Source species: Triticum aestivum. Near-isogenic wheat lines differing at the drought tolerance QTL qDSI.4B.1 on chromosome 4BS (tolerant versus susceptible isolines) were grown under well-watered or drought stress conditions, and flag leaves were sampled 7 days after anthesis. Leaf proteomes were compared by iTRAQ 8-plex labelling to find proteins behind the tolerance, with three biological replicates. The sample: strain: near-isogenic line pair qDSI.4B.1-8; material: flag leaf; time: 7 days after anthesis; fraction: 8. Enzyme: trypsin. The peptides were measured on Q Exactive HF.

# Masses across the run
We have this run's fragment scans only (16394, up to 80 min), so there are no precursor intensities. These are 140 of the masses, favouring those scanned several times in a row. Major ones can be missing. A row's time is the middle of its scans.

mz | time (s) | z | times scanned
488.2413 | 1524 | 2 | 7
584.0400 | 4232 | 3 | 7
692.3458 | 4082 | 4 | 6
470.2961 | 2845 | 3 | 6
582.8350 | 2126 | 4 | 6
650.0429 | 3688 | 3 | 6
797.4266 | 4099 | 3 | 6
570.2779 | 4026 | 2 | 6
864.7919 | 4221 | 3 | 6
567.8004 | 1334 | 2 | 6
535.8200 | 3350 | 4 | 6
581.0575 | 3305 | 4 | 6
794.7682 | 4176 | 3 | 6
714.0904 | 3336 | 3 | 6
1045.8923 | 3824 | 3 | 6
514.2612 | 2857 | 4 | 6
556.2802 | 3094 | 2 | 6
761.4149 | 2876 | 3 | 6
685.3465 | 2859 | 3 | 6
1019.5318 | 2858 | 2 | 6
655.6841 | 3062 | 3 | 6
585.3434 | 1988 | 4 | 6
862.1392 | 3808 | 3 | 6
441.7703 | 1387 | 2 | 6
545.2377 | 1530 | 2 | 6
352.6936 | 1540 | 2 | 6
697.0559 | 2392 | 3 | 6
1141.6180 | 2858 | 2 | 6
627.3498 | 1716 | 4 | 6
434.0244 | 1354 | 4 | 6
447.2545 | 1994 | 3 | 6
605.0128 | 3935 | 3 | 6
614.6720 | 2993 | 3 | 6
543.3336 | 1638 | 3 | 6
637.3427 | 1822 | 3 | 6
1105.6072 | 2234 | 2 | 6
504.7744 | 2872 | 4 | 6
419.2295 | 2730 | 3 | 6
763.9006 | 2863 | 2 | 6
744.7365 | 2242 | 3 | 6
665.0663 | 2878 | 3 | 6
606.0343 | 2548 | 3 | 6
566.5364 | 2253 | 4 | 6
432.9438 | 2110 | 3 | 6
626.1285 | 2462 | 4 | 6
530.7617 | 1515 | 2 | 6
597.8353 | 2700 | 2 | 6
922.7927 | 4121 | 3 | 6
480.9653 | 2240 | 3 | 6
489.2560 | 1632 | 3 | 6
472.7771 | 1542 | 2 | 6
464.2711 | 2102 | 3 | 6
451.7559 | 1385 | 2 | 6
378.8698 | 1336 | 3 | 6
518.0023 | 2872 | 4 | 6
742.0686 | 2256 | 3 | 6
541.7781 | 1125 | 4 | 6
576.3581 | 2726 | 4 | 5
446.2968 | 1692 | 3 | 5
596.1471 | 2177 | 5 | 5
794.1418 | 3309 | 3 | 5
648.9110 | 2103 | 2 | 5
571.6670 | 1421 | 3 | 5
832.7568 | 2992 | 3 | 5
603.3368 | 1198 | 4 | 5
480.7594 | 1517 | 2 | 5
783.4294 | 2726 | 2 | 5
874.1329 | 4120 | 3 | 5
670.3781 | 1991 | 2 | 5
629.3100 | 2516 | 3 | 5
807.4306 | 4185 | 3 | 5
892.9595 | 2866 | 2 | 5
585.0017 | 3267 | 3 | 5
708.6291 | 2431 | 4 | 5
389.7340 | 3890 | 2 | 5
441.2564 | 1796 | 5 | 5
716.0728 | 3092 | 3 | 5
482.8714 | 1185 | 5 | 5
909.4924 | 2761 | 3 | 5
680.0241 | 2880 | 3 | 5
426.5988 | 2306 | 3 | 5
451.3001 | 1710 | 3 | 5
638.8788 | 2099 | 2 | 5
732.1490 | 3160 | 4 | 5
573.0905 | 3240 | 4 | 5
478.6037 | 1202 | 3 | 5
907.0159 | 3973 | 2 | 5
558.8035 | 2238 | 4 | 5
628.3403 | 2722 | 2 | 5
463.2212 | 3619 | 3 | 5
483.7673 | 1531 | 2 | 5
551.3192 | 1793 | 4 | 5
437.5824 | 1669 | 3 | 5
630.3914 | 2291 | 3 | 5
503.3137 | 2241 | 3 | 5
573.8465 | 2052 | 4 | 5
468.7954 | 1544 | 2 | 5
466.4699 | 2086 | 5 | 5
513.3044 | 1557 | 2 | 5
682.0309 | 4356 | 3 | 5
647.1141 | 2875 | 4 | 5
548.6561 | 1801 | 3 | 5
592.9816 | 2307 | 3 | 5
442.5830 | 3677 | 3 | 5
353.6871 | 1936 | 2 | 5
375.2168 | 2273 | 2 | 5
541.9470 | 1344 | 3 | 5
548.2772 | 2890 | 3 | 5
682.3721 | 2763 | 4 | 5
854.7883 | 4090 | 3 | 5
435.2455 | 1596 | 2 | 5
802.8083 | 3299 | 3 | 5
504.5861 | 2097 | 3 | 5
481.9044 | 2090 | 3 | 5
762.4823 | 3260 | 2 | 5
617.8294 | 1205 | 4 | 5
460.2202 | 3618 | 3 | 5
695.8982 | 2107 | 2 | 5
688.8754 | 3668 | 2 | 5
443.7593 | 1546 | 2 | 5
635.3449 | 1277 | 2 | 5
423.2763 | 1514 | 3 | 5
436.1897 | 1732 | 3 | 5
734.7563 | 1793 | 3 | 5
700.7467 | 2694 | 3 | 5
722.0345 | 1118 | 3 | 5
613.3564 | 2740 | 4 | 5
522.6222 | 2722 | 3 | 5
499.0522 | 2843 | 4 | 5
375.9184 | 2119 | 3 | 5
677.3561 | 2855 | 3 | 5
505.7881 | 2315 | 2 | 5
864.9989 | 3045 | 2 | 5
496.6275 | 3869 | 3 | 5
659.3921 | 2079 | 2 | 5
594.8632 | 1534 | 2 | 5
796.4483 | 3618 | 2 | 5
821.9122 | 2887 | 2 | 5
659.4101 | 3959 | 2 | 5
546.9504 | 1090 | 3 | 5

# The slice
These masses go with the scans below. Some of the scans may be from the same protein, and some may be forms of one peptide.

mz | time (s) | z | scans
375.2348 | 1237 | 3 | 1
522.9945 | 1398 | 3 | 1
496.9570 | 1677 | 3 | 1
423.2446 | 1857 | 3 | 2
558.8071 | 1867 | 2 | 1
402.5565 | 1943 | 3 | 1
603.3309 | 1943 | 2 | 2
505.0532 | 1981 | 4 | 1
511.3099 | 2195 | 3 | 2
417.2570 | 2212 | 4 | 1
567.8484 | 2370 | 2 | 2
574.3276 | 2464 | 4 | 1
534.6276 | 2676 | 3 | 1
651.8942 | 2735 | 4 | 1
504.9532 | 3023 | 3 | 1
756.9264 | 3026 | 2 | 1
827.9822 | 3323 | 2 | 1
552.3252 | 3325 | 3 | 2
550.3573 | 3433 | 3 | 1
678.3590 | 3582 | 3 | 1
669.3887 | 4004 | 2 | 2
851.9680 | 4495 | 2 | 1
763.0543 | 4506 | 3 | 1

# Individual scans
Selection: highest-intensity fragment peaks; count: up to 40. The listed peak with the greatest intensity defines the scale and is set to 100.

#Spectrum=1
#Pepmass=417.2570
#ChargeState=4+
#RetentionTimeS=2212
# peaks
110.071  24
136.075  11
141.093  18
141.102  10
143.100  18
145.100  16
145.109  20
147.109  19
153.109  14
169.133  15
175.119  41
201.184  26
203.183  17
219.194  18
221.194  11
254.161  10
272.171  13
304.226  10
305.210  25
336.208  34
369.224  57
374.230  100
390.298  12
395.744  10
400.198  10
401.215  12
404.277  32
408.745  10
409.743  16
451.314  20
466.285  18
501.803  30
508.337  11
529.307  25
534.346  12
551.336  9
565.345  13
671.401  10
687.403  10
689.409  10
Best match: TK(itraq8)HFLAVPVPPR (confidence 99%)
Protein: Small ribosomal subunit protein uS17c (CFC21_020129, A0A9R1E6Z5)
Ions assigned: 110.071 = immonium H; 175.119 = y1; 254.161 = y2-18; 272.171 = y2; 305.210 = whole tag; 336.208 = b3(2+); 369.224 = y3; 409.743 = b4(2+); 466.285 = b5(2+); 501.803 = b6(2+); 534.346 = b2; 551.336 = b7(2+); 565.345 = y5; 671.401 = b3; 689.409 = b10-17(2+)

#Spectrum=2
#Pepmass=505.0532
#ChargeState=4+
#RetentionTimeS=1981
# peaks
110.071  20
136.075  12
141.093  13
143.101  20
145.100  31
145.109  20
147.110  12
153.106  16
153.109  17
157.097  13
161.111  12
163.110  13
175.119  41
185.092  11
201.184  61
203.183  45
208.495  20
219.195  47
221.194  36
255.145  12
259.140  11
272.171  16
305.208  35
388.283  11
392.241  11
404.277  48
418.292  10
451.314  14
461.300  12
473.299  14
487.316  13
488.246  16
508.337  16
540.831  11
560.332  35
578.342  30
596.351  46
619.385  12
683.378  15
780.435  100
Best match: (itraq8)-VSSINK(itraq8)PSPINPR (confidence 99%)
Protein: Eukaryotic translation initiation factor isoform 4G-2 (Q41583)
Ions assigned: 175.119 = y1; 255.145 = y2-17; 272.171 = y2; 404.277 = b1; 473.299 = b2-18; 560.332 = b3-18; 578.342 = b3; 596.351 = y5; 619.385 = b6(2+); 683.378 = y6; 780.435 = y7

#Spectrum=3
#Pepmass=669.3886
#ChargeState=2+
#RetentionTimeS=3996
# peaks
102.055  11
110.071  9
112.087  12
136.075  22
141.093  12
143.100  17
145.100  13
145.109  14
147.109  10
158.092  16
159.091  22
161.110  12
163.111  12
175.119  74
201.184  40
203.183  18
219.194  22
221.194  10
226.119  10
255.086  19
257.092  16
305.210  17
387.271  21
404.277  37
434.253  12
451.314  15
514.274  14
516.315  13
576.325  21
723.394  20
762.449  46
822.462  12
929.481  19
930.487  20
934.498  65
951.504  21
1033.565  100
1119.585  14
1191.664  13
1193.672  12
Best match: (itraq8)-VGDFVELVR (confidence 99%)
Protein: Small ribosomal subunit protein uS17c (CFC21_020129, A0A9R1E6Z5)
Ions assigned: 102.055 = immonium E; 112.087 = immonium R-17; 158.092 = y1-17; 175.119 = y1; 305.210 = whole tag; 387.271 = y3; 404.277 = b1; 516.315 = y4; 576.325 = b3; 723.394 = b4; 762.449 = y6; 822.462 = b5; 934.498 = y8; 951.504 = b6

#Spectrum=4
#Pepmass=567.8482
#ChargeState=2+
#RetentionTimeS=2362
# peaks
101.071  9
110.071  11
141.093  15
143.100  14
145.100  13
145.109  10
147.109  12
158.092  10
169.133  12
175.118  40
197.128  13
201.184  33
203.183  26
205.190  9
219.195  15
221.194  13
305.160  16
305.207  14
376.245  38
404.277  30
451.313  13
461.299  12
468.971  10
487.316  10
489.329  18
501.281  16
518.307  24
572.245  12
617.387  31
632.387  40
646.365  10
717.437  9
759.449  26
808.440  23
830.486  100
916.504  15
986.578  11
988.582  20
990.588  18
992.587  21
Best match: (itraq8)-ALQPVFR (confidence 95%)
Protein: 4-hydroxy-4-methyl-2-oxoglutarate aldolase (CFC21_112023, A0A9R1NFP2)
Ions assigned: 101.071 = immonium Q; 158.092 = y1-17; 175.118 = y1; 305.160 = y2-17; 376.245 = b1; 489.329 = b2; 501.281 = y4-17; 518.307 = y4; 617.387 = b3; 646.365 = y5; 759.449 = y6

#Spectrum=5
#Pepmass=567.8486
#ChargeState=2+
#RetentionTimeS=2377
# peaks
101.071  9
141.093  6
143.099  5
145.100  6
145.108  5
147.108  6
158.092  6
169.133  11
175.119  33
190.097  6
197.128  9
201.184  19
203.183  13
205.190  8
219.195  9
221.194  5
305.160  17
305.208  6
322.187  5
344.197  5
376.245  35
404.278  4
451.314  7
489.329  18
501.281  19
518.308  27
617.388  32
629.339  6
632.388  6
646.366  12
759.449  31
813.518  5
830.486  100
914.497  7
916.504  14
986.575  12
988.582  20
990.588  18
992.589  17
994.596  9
The same precursor as scan 4 and at about the same time. Recurring here: scan 4's b1, b2, b3, y1, y4, y5 and y6.
Best match: (itraq8)-ALQPVFR (confidence 99%)
Protein: 4-hydroxy-4-methyl-2-oxoglutarate aldolase (CFC21_112023, A0A9R1NFP2)
Ions assigned: 101.071 = immonium Q; 158.092 = y1-17; 169.133 = internal PV-28; 175.119 = y1; 197.128 = internal PV; 305.160 = y2-17; 322.187 = y2; 344.197 = internal PVF; 376.245 = b1; 489.329 = b2; 501.281 = y4-17; 518.308 = y4; 617.388 = b3; 629.339 = y5-17; 646.366 = y5; 759.449 = y6; 813.518 = b5

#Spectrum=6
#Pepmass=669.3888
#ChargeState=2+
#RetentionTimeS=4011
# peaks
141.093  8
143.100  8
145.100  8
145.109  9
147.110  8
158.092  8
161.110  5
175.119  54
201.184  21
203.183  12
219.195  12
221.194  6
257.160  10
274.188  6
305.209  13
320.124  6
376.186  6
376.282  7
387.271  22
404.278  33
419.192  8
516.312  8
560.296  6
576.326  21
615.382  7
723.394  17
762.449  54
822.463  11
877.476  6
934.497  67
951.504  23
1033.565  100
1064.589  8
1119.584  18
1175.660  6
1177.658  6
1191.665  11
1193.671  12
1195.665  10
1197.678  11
Same precursor as scan 3 and at about the same time. Shared peaks include that scan's b4, b5, b6, y1, y3, y4, y6 and y8.
Best match: (itraq8)-VGDFVELVR (confidence 99%)
Protein: Small ribosomal subunit protein uS17c (CFC21_020129, A0A9R1E6Z5)
Ions assigned: 158.092 = y1-17; 175.119 = y1; 257.160 = y2-17; 274.188 = y2; 305.209 = whole tag; 320.124 = internal GDF; 376.186 = internal FVE; 376.282 = a1; 387.271 = y3; 404.278 = b1; 419.192 = internal GDFV; 516.312 = y4; 576.326 = b3; 615.382 = y5; 723.394 = b4; 762.449 = y6; 822.463 = b5; 877.476 = y7; 934.497 = y8; 951.504 = b6; 1064.589 = b7

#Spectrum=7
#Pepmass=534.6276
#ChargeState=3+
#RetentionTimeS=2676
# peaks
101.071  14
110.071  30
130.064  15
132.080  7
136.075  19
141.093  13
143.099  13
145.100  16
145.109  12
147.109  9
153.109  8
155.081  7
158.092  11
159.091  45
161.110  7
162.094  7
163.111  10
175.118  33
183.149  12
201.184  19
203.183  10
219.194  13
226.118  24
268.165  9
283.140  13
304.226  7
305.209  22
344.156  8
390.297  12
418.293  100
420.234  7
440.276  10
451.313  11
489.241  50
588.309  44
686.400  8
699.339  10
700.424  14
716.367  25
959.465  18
Best match: (itraq8)-IPQGWQVGAGER (confidence 99%)
Protein: PsbP C-terminal domain-containing protein (CFC21_102447, A0A9R1M5H1)
Ions assigned: 101.071 = immonium Q; 158.092 = y1-17; 159.091 = immonium W; 175.118 = y1; 226.118 = internal PQ; 283.140 = internal PQG; 305.209 = whole tag; 344.156 = y3-17; 390.297 = a1; 418.293 = b1; 489.241 = y5; 588.309 = y6; 699.339 = y7-17; 700.424 = b4; 716.367 = y7; 959.465 = y9

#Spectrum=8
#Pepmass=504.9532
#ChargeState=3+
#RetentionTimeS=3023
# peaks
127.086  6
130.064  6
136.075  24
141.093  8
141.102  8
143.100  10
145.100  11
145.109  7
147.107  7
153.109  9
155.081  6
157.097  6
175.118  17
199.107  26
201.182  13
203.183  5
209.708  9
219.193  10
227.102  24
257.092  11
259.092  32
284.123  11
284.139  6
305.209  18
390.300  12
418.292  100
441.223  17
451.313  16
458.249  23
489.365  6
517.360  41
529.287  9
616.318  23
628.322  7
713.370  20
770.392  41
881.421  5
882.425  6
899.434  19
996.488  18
Best match: (itraq8)-IVPEGPSAPWR (confidence 99%)
Protein: Secondary thiamine-phosphate synthase enzyme (CFC21_100427, A0A9R1N2X9)
Ions assigned: 127.086 = internal GP-28; 155.081 = internal GP; 175.118 = y1; 199.107 = internal PE-28; 227.102 = internal PE; 284.123 = internal PEG; 284.139 = internal PW; 305.209 = whole tag; 390.300 = a1; 418.292 = b1; 441.223 = y3-17; 458.249 = y3; 489.365 = a2; 517.360 = b2; 529.287 = y4; 616.318 = y5; 713.370 = y6; 770.392 = y7; 881.421 = y8-18; 882.425 = y8-18 13C; 899.434 = y8; 996.488 = y9

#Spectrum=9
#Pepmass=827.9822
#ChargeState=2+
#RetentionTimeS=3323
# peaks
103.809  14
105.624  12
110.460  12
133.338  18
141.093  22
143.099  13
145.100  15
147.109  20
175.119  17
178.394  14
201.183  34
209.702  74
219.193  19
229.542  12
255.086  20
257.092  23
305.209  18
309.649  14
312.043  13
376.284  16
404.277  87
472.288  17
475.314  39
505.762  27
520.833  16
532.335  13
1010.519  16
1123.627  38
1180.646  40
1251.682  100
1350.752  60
Best match: (itraq8)-VAGPPVIMNPISR (confidence 90%)
Protein: Uncharacterized protein (CFC21_106735, A0A9R1MEW9)
Ions assigned: 175.119 = y1; 305.209 = whole tag; 376.284 = a1; 404.277 = b1; 472.288 = y4; 475.314 = b2; 532.335 = b3; 1123.627 = y10; 1180.646 = y11; 1251.682 = y12

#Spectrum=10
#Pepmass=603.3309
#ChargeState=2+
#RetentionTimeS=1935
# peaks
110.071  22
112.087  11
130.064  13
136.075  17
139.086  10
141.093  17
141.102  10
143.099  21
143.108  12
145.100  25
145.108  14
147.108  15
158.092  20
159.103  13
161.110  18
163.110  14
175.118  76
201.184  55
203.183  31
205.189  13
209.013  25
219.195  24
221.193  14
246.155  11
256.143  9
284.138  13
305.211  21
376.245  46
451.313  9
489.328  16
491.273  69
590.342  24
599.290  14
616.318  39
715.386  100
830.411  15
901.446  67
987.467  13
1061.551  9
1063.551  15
Best match: (itraq8)-ADVPWSAR (confidence 99%)
Protein: Eukaryotic translation initiation factor isoform 4G-2 (Q41583)
Ions assigned: 112.087 = immonium R-17; 158.092 = y1-17; 175.118 = y1; 246.155 = y2; 256.143 = internal PW-28; 284.138 = internal PW; 305.211 = whole tag; 376.245 = b1; 491.273 = b2; 590.342 = b3; 599.290 = y5-17; 616.318 = y5; 715.386 = y6; 830.411 = y7

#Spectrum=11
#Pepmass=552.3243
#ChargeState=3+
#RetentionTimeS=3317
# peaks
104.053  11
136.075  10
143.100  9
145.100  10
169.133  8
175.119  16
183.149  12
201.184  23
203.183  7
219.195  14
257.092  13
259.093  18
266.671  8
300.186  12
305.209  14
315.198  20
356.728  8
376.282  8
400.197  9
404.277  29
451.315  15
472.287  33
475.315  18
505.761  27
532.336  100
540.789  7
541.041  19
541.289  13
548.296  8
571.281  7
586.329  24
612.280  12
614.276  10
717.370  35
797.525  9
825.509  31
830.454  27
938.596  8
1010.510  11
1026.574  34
The same neutral mass as scan 9, in a different charge state and at about the same time. Shared peaks include scan 9's b1, b2, b3, y1 and y4.
Best match: (itraq8)-VAGPPVIMNPISR (confidence 99%)
Protein: Uncharacterized protein (CFC21_106735, A0A9R1MEW9)
Ions assigned: 104.053 = immonium M; 175.119 = y1; 376.282 = a1; 404.277 = b1; 472.287 = y4; 475.315 = b2; 532.336 = b3; 586.329 = y5; 717.370 = y6; 825.509 = b6; 830.454 = y7; 938.596 = b7; 1026.574 = y9

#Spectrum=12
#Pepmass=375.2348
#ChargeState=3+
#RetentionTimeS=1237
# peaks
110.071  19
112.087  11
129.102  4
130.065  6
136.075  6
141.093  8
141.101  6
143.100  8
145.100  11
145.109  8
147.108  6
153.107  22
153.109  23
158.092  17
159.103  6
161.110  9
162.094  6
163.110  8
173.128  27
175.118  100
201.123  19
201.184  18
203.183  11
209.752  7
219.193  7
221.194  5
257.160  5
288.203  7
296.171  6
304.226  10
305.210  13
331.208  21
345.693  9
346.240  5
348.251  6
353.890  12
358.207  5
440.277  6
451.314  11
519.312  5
Best match: not identified

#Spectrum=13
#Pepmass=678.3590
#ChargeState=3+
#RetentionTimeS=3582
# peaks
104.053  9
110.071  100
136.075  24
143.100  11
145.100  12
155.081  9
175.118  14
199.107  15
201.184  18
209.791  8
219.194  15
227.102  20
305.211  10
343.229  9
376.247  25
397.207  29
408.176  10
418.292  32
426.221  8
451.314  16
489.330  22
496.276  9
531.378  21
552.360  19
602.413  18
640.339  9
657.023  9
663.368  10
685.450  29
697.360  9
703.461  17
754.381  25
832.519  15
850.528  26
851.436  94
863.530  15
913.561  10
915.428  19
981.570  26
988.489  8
Best match: (itraq8)-ALLTFMHPGGPGEVM(ox)R (confidence 95%)
Protein: Glycosyltransferase (CAMPLR22A2D_LOCUS262, A0A9R1EMH3)
Ions assigned: 104.053 = immonium M; 110.071 = immonium H; 175.118 = y1; 305.211 = whole tag; 376.247 = b1; 489.330 = b2; 602.413 = b3; 640.339 = y6-64; 657.023 = precursor-64(3+); 685.450 = b4-18; 697.360 = y7-64; 703.461 = b4; 754.381 = y8-64; 832.519 = b5-18; 850.528 = b5; 851.436 = y9-64; 915.428 = y9; 981.570 = b6; 988.489 = y10-64

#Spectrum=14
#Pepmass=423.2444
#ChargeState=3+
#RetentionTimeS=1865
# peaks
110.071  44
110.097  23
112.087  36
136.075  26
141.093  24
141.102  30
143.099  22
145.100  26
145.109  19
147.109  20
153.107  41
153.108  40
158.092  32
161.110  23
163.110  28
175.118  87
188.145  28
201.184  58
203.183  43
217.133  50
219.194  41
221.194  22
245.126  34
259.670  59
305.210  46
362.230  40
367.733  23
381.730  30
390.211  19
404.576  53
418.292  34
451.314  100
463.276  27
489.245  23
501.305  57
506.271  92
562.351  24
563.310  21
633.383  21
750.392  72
Best match: (itraq8)-GRPFPFSR (confidence 98%)
Protein: SnoaL-like domain-containing protein (CAMPLR22A2D_LOCUS376, A0A7H4LAZ7)
Ions assigned: 112.087 = immonium R-17; 158.092 = y1-17; 175.118 = y1; 245.126 = y2-17; 259.670 = b2(2+); 305.210 = whole tag; 362.230 = b1; 381.730 = b4(2+); 489.245 = y4-17; 501.305 = b2-17; 506.271 = y4; 750.392 = y6

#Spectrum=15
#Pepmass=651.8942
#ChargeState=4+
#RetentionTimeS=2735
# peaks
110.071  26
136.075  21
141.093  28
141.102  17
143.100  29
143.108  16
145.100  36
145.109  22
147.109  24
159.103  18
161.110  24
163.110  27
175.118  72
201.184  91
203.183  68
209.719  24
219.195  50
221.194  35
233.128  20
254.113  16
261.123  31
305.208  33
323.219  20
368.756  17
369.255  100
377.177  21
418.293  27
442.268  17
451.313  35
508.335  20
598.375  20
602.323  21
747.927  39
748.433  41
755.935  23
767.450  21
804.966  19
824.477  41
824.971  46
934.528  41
Best match: (itraq8)-K(itraq8)PYLPSDK(itraq8)QFLVTR (confidence 40%)
Protein: ATG3 protein (ATG3, C0LN98), if the peptide is right
Ions assigned: 136.075 = immonium Y; 175.118 = y1; 369.255 = b1(2+); 598.375 = y7(2+); 747.927 = y10(2+); 748.433 = y10(2+) 13C; 934.528 = y13(2+)

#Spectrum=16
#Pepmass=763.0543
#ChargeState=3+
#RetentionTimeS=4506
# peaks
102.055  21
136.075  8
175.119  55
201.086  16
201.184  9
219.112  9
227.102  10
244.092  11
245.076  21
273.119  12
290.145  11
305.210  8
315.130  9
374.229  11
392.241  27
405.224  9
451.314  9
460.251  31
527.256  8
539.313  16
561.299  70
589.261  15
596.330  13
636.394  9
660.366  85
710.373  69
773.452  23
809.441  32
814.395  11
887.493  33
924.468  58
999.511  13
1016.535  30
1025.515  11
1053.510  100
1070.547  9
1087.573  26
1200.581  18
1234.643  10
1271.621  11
Best match: (itraq8)-SFGNVDEFAENLVTGLDR (confidence 99%)
Protein: PsbP C-terminal domain-containing protein (CFC21_102447, A0A9R1M5H1)
Ions assigned: 102.055 = immonium E; 175.119 = y1; 201.086 = internal AE; 219.112 = internal FA; 244.092 = internal EN; 245.076 = internal DE; 273.119 = y2-17; 290.145 = y2; 305.210 = whole tag; 315.130 = internal AEN; 392.241 = b1; 460.251 = y4; 539.313 = b2; 561.299 = y5; 596.330 = b3; 660.366 = y6; 710.373 = b4; 773.452 = y7; 809.441 = b5; 887.493 = y8; 924.468 = b6; 999.511 = y9-17; 1016.535 = y9; 1025.515 = a7; 1053.510 = b7; 1070.547 = y10-17; 1087.573 = y10; 1200.581 = b8; 1234.643 = y11; 1271.621 = b9

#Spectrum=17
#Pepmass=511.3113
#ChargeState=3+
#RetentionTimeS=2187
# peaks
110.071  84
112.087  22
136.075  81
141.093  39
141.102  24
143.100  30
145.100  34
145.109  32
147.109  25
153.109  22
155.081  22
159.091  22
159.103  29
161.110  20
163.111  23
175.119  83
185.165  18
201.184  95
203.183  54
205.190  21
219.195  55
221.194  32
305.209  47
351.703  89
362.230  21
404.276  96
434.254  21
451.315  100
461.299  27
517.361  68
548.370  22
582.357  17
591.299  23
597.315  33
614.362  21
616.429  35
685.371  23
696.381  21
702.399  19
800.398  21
Best match: (itraq8)-VLVVDGGGSLRR (confidence 90%)
Protein: 4-hydroxy-4-methyl-2-oxoglutarate aldolase (CFC21_112023, A0A9R1NFP2)
Ions assigned: 112.087 = immonium R-17; 175.119 = y1; 305.209 = whole tag; 351.703 = y7(2+); 404.276 = b1; 517.361 = b2; 616.429 = b3; 685.371 = y7-17; 702.399 = y7; 800.398 = y8-17

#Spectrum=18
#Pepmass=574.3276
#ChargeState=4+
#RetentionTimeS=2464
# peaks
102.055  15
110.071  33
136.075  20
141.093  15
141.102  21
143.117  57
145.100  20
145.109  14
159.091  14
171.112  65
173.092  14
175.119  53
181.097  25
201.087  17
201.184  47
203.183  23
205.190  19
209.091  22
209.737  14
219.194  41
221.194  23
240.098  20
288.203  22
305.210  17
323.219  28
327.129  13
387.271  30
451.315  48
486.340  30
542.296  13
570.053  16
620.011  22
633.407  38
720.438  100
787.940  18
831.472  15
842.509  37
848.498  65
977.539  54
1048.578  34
Best match: no reliable match

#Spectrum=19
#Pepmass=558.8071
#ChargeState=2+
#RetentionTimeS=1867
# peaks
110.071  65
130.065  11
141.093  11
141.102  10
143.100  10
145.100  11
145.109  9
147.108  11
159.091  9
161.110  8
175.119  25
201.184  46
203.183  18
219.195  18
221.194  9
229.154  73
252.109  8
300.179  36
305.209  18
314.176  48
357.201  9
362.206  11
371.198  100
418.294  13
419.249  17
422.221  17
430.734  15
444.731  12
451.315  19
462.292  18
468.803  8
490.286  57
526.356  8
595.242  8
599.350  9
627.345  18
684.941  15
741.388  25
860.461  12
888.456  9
Best match: no peptide assigned

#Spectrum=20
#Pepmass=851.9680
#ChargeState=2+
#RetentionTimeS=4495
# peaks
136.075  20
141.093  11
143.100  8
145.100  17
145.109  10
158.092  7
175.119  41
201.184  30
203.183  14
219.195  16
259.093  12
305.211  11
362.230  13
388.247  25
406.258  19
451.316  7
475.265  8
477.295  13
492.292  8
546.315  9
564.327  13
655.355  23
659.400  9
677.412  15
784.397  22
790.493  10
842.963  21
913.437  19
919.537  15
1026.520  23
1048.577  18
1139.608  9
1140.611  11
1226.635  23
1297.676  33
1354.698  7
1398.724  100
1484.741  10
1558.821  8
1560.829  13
Best match: (itraq8)-TASLLEEYFGIR (confidence 99%)
Protein: Eukaryotic translation initiation factor isoform 4G-2 (Q41583)
Ions assigned: 136.075 = immonium Y; 158.092 = y1-17; 175.119 = y1; 259.093 = internal EE; 305.211 = whole tag; 406.258 = b1; 475.265 = y4-17; 477.295 = b2; 492.292 = y4; 546.315 = b3-18; 564.327 = b3; 655.355 = y5; 659.400 = b4-18; 677.412 = b4; 784.397 = y6; 790.493 = b5; 842.963 = precursor-18(2+); 913.437 = y7; 919.537 = b6; 1026.520 = y8; 1048.577 = b7; 1139.608 = y9; 1140.611 = y9 13C; 1226.635 = y10; 1297.676 = y11

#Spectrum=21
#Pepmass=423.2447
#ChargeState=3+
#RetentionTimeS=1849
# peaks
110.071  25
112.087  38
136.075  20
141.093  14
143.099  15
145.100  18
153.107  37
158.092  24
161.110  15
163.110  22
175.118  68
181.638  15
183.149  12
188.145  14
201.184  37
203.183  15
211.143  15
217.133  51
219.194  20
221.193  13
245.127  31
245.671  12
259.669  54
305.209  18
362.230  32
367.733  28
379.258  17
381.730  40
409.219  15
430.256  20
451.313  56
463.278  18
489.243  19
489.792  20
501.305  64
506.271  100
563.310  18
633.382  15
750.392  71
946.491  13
The same precursor as scan 14 and at about the same time. Shared peaks include scan 14's b1, b2(2+), b4(2+), y1, y4 and y6.
Best match: (itraq8)-GRPFPFSR (confidence 99%)
Protein: SnoaL-like domain-containing protein (CAMPLR22A2D_LOCUS376, A0A7H4LAZ7)
Ions assigned: 112.087 = immonium R-17; 158.092 = y1-17; 175.118 = y1; 245.127 = y2-17; 259.669 = b2(2+); 305.209 = whole tag; 362.230 = b1; 381.730 = b4(2+); 409.219 = y3; 430.256 = b5(2+); 489.243 = y4-17; 501.305 = b2-17; 506.271 = y4; 750.392 = y6

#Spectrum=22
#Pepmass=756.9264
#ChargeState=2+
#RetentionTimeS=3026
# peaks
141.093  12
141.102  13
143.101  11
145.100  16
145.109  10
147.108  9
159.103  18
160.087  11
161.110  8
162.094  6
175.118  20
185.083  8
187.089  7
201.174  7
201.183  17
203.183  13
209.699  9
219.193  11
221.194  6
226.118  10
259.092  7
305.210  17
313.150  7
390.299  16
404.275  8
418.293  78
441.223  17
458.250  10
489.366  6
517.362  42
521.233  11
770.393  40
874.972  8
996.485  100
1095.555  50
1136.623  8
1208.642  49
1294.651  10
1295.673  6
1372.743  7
Same neutral mass as scan 8, in a different charge state and at about the same time. The peaks in common include that scan's b1, b2, y1, y3, y7 and y9.
Best match: (itraq8)-IVPEGPSAPWR (confidence 99%)
Protein: Secondary thiamine-phosphate synthase enzyme (CFC21_100427, A0A9R1N2X9)
Ions assigned: 175.118 = y1; 305.210 = whole tag; 313.150 = internal GPSA; 390.299 = a1; 418.293 = b1; 441.223 = y3-17; 458.250 = y3; 489.366 = a2; 517.362 = b2; 770.393 = y7; 996.485 = y9; 1095.555 = y10

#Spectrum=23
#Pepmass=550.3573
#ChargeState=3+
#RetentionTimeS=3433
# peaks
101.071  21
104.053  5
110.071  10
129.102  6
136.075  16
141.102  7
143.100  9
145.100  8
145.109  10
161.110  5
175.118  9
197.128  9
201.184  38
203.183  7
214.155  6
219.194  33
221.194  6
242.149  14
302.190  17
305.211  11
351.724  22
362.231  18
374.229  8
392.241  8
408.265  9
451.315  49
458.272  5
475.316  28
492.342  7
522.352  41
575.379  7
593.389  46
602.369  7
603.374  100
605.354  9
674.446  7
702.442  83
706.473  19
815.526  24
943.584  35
Best match: (itraq8)-GLQVLQIAAK(itraq8) (confidence 99%)
Protein: MI domain-containing protein (LOC123169343, A0A3B6TSY3)
Ions assigned: 101.071 = immonium Q; 214.155 = internal LQ-28; 242.149 = internal LQ; 305.211 = whole tag; 362.231 = b1; 451.315 = y1; 475.316 = b2; 522.352 = y2; 575.379 = a3; 593.389 = y3; 603.374 = b3; 674.446 = a4; 702.442 = b4; 706.473 = y4; 815.526 = b5; 943.584 = b6

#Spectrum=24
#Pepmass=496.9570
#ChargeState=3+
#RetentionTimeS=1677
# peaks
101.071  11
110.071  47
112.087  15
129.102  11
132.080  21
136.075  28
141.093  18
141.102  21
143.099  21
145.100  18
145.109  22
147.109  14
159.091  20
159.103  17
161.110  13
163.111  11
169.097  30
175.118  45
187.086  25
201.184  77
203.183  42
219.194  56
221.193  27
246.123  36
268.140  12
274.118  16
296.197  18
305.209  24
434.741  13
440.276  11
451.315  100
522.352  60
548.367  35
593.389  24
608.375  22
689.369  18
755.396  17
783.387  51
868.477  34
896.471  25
Best match: SWQRPAGLAAK(itraq8) (confidence 99%)
Protein: PsbP C-terminal domain-containing protein (CFC21_102447, A0A9R1M5H1)
Ions assigned: 101.071 = immonium Q; 112.087 = immonium R-17; 159.091 = immonium W; 246.123 = a2; 274.118 = b2; 305.209 = whole tag; 451.315 = y1; 522.352 = y2; 593.389 = y3; 608.375 = y9(2+); 755.396 = a7; 783.387 = b7; 868.477 = a8; 896.471 = b8

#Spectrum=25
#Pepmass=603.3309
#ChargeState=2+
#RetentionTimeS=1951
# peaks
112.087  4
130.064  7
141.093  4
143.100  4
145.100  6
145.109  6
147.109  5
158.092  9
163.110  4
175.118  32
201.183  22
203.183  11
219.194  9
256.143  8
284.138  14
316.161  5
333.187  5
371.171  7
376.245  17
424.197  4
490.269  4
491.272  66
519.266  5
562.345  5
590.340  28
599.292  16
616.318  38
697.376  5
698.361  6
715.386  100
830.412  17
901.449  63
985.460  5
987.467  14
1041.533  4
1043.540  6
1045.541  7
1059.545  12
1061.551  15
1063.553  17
Same precursor as scan 10 and at about the same time. Shared peaks include scan 10's b1, b2, b3, y1, y5, y6 and y7.
Best match: (itraq8)-ADVPWSAR (confidence 99%)
Protein: Eukaryotic translation initiation factor isoform 4G-2 (Q41583)
Ions assigned: 112.087 = immonium R-17; 158.092 = y1-17; 175.118 = y1; 256.143 = internal PW-28; 284.138 = internal PW; 316.161 = y3-17; 333.187 = y3; 371.171 = internal PWS; 376.245 = b1; 491.272 = b2; 519.266 = y4; 562.345 = a3; 590.340 = b3; 599.292 = y5-17; 616.318 = y5; 697.376 = y6-18; 698.361 = y6-17; 715.386 = y6; 830.412 = y7

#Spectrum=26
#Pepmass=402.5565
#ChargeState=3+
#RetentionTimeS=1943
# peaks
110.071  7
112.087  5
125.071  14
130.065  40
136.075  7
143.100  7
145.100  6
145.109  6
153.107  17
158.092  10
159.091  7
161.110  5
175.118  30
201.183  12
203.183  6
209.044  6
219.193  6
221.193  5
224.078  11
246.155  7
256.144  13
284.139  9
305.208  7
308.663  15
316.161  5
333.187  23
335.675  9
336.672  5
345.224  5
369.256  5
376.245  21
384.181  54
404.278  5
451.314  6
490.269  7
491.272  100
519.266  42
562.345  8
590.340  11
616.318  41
The same neutral mass as scan 10, at another charge and at about the same time. The peaks in common include that scan's b1, b2, b3, y1, y2 and y5.
Best match: (itraq8)-ADVPWSAR (confidence 99%)
Protein: Eukaryotic translation initiation factor isoform 4G-2 (Q41583)
Ions assigned: 112.087 = immonium R-17; 158.092 = y1-17; 159.091 = immonium W; 175.118 = y1; 246.155 = y2; 256.144 = internal PW-28; 284.139 = internal PW; 308.663 = y5(2+); 316.161 = y3-17; 333.187 = y3; 376.245 = b1; 491.272 = b2; 519.266 = y4; 562.345 = a3; 590.340 = b3; 616.318 = y5

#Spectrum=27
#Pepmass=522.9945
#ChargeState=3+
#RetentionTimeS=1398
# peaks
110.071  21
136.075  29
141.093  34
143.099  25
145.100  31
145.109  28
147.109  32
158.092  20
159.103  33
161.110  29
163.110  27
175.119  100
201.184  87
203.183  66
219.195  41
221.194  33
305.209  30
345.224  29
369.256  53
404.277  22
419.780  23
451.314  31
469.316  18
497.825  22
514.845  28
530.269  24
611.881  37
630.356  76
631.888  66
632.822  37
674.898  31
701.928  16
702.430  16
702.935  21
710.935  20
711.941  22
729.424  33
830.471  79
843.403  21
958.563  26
Best match: (itraq8)-K(itraq8)TVGVEVAR (confidence 99%)
Protein: Small ribosomal subunit protein uS17c (CFC21_020129, A0A9R1E6Z5)
Ions assigned: 158.092 = y1-17; 175.119 = y1; 305.209 = whole tag; 345.224 = y3; 369.256 = b1(2+); 419.780 = b2(2+); 469.316 = b3(2+); 497.825 = b4(2+); 611.881 = b6(2+); 630.356 = y6; 729.424 = y7; 830.471 = y8

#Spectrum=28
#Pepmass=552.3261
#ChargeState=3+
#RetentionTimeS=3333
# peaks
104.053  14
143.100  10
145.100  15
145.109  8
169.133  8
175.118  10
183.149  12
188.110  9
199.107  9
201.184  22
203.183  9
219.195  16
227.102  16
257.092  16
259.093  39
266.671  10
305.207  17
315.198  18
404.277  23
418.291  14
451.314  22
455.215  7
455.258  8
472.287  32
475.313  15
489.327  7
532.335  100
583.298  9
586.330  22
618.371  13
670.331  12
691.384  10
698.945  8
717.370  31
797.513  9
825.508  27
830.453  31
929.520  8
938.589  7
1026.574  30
The same precursor as scan 11 and at about the same time. Shared peaks include that scan's b6, b7, y1, y4, y5, y6, y7 and y9.
Best match: (itraq8)-VAGPPVIMNPISR (confidence 99%)
Protein: Uncharacterized protein (CFC21_106735, A0A9R1MEW9)
Ions assigned: 104.053 = immonium M; 175.118 = y1; 404.277 = b1; 455.258 = y4-17; 472.287 = y4; 475.313 = b2; 532.335 = b3; 586.330 = y5; 717.370 = y6; 797.513 = a6; 825.508 = b6; 830.453 = y7; 929.520 = y8; 938.589 = b7; 1026.574 = y9

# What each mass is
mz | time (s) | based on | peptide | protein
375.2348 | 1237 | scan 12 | unassigned | -
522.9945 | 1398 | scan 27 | (itraq8)-K(itraq8)TVGVEVAR | Small ribosomal subunit protein uS17c (A0A9R1E6Z5)
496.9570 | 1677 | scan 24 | SWQRPAGLAAK(itraq8) | PsbP C-terminal domain-containing protein (A0A9R1M5H1)
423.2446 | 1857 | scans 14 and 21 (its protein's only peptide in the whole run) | (itraq8)-GRPFPFSR | SnoaL-like domain-containing protein (A0A7H4LAZ7) (rests on one peptide)
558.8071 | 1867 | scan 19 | unassigned | -
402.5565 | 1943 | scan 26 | (itraq8)-ADVPWSAR | Eukaryotic translation initiation factor isoform 4G-2 (Q41583)
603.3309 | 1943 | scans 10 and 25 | (itraq8)-ADVPWSAR | Eukaryotic translation initiation factor isoform 4G-2 (Q41583)
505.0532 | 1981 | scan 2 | (itraq8)-VSSINK(itraq8)PSPINPR | Eukaryotic translation initiation factor isoform 4G-2 (Q41583)
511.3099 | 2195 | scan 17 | (itraq8)-VLVVDGGGSLRR | 4-hydroxy-4-methyl-2-oxoglutarate aldolase (A0A9R1NFP2)
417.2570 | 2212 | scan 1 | TK(itraq8)HFLAVPVPPR | Small ribosomal subunit protein uS17c (A0A9R1E6Z5)
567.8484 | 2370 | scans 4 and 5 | (itraq8)-ALQPVFR | 4-hydroxy-4-methyl-2-oxoglutarate aldolase (A0A9R1NFP2)
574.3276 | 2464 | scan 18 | unassigned | -
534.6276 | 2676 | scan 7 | (itraq8)-IPQGWQVGAGER | PsbP C-terminal domain-containing protein (A0A9R1M5H1)
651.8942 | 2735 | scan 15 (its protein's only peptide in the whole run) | (itraq8)-K(itraq8)PYLPSDK(itraq8)QFLVTR (only a guess) | ATG3, if the peptide is right (rests on one peptide)
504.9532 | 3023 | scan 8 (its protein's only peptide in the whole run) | (itraq8)-IVPEGPSAPWR | Secondary thiamine-phosphate synthase enzyme (A0A9R1N2X9) (rests on one peptide)
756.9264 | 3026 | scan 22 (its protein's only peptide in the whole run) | (itraq8)-IVPEGPSAPWR | Secondary thiamine-phosphate synthase enzyme (A0A9R1N2X9) (rests on one peptide)
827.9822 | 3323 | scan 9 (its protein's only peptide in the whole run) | (itraq8)-VAGPPVIMNPISR | Uncharacterized protein (A0A9R1MEW9) (rests on one peptide)
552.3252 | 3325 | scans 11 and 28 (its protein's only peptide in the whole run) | (itraq8)-VAGPPVIMNPISR | Uncharacterized protein (A0A9R1MEW9) (rests on one peptide)
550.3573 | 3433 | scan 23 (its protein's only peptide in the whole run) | (itraq8)-GLQVLQIAAK(itraq8) | MI domain-containing protein (A0A3B6TSY3) (rests on one peptide)
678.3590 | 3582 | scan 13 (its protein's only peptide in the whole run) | (itraq8)-ALLTFMHPGGPGEVM(ox)R | Glycosyltransferase (A0A9R1EMH3) (rests on one peptide)
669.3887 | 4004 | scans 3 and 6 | (itraq8)-VGDFVELVR | Small ribosomal subunit protein uS17c (A0A9R1E6Z5)
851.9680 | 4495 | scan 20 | (itraq8)-TASLLEEYFGIR | Eukaryotic translation initiation factor isoform 4G-2 (Q41583)
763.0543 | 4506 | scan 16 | (itraq8)-SFGNVDEFAENLVTGLDR | PsbP C-terminal domain-containing protein (A0A9R1M5H1)

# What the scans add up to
- Scans 1, 3, 6 and 27: 3 peptides of Small ribosomal subunit protein uS17c (CFC21_020129, A0A9R1E6Z5). These scans cover residues 53-61, 89-97 and 104-115 of its 145 residues.
- Scans 2, 10, 20, 25 and 26: 3 peptides of Eukaryotic translation initiation factor isoform 4G-2 (Q41583). These scans cover residues 192-199, 540-552 and 626-637 of its 787 residues.
- Scans 4, 5 and 17: 2 peptides of 4-hydroxy-4-methyl-2-oxoglutarate aldolase (CFC21_112023, A0A9R1NFP2). These scans cover residues 26-32 and 68-79 of its 168 residues.
- Scans 7, 16 and 24: 3 peptides of PsbP C-terminal domain-containing protein (CFC21_102447, A0A9R1M5H1). These scans cover residues 93-104 and 139-167 of its 240 residues.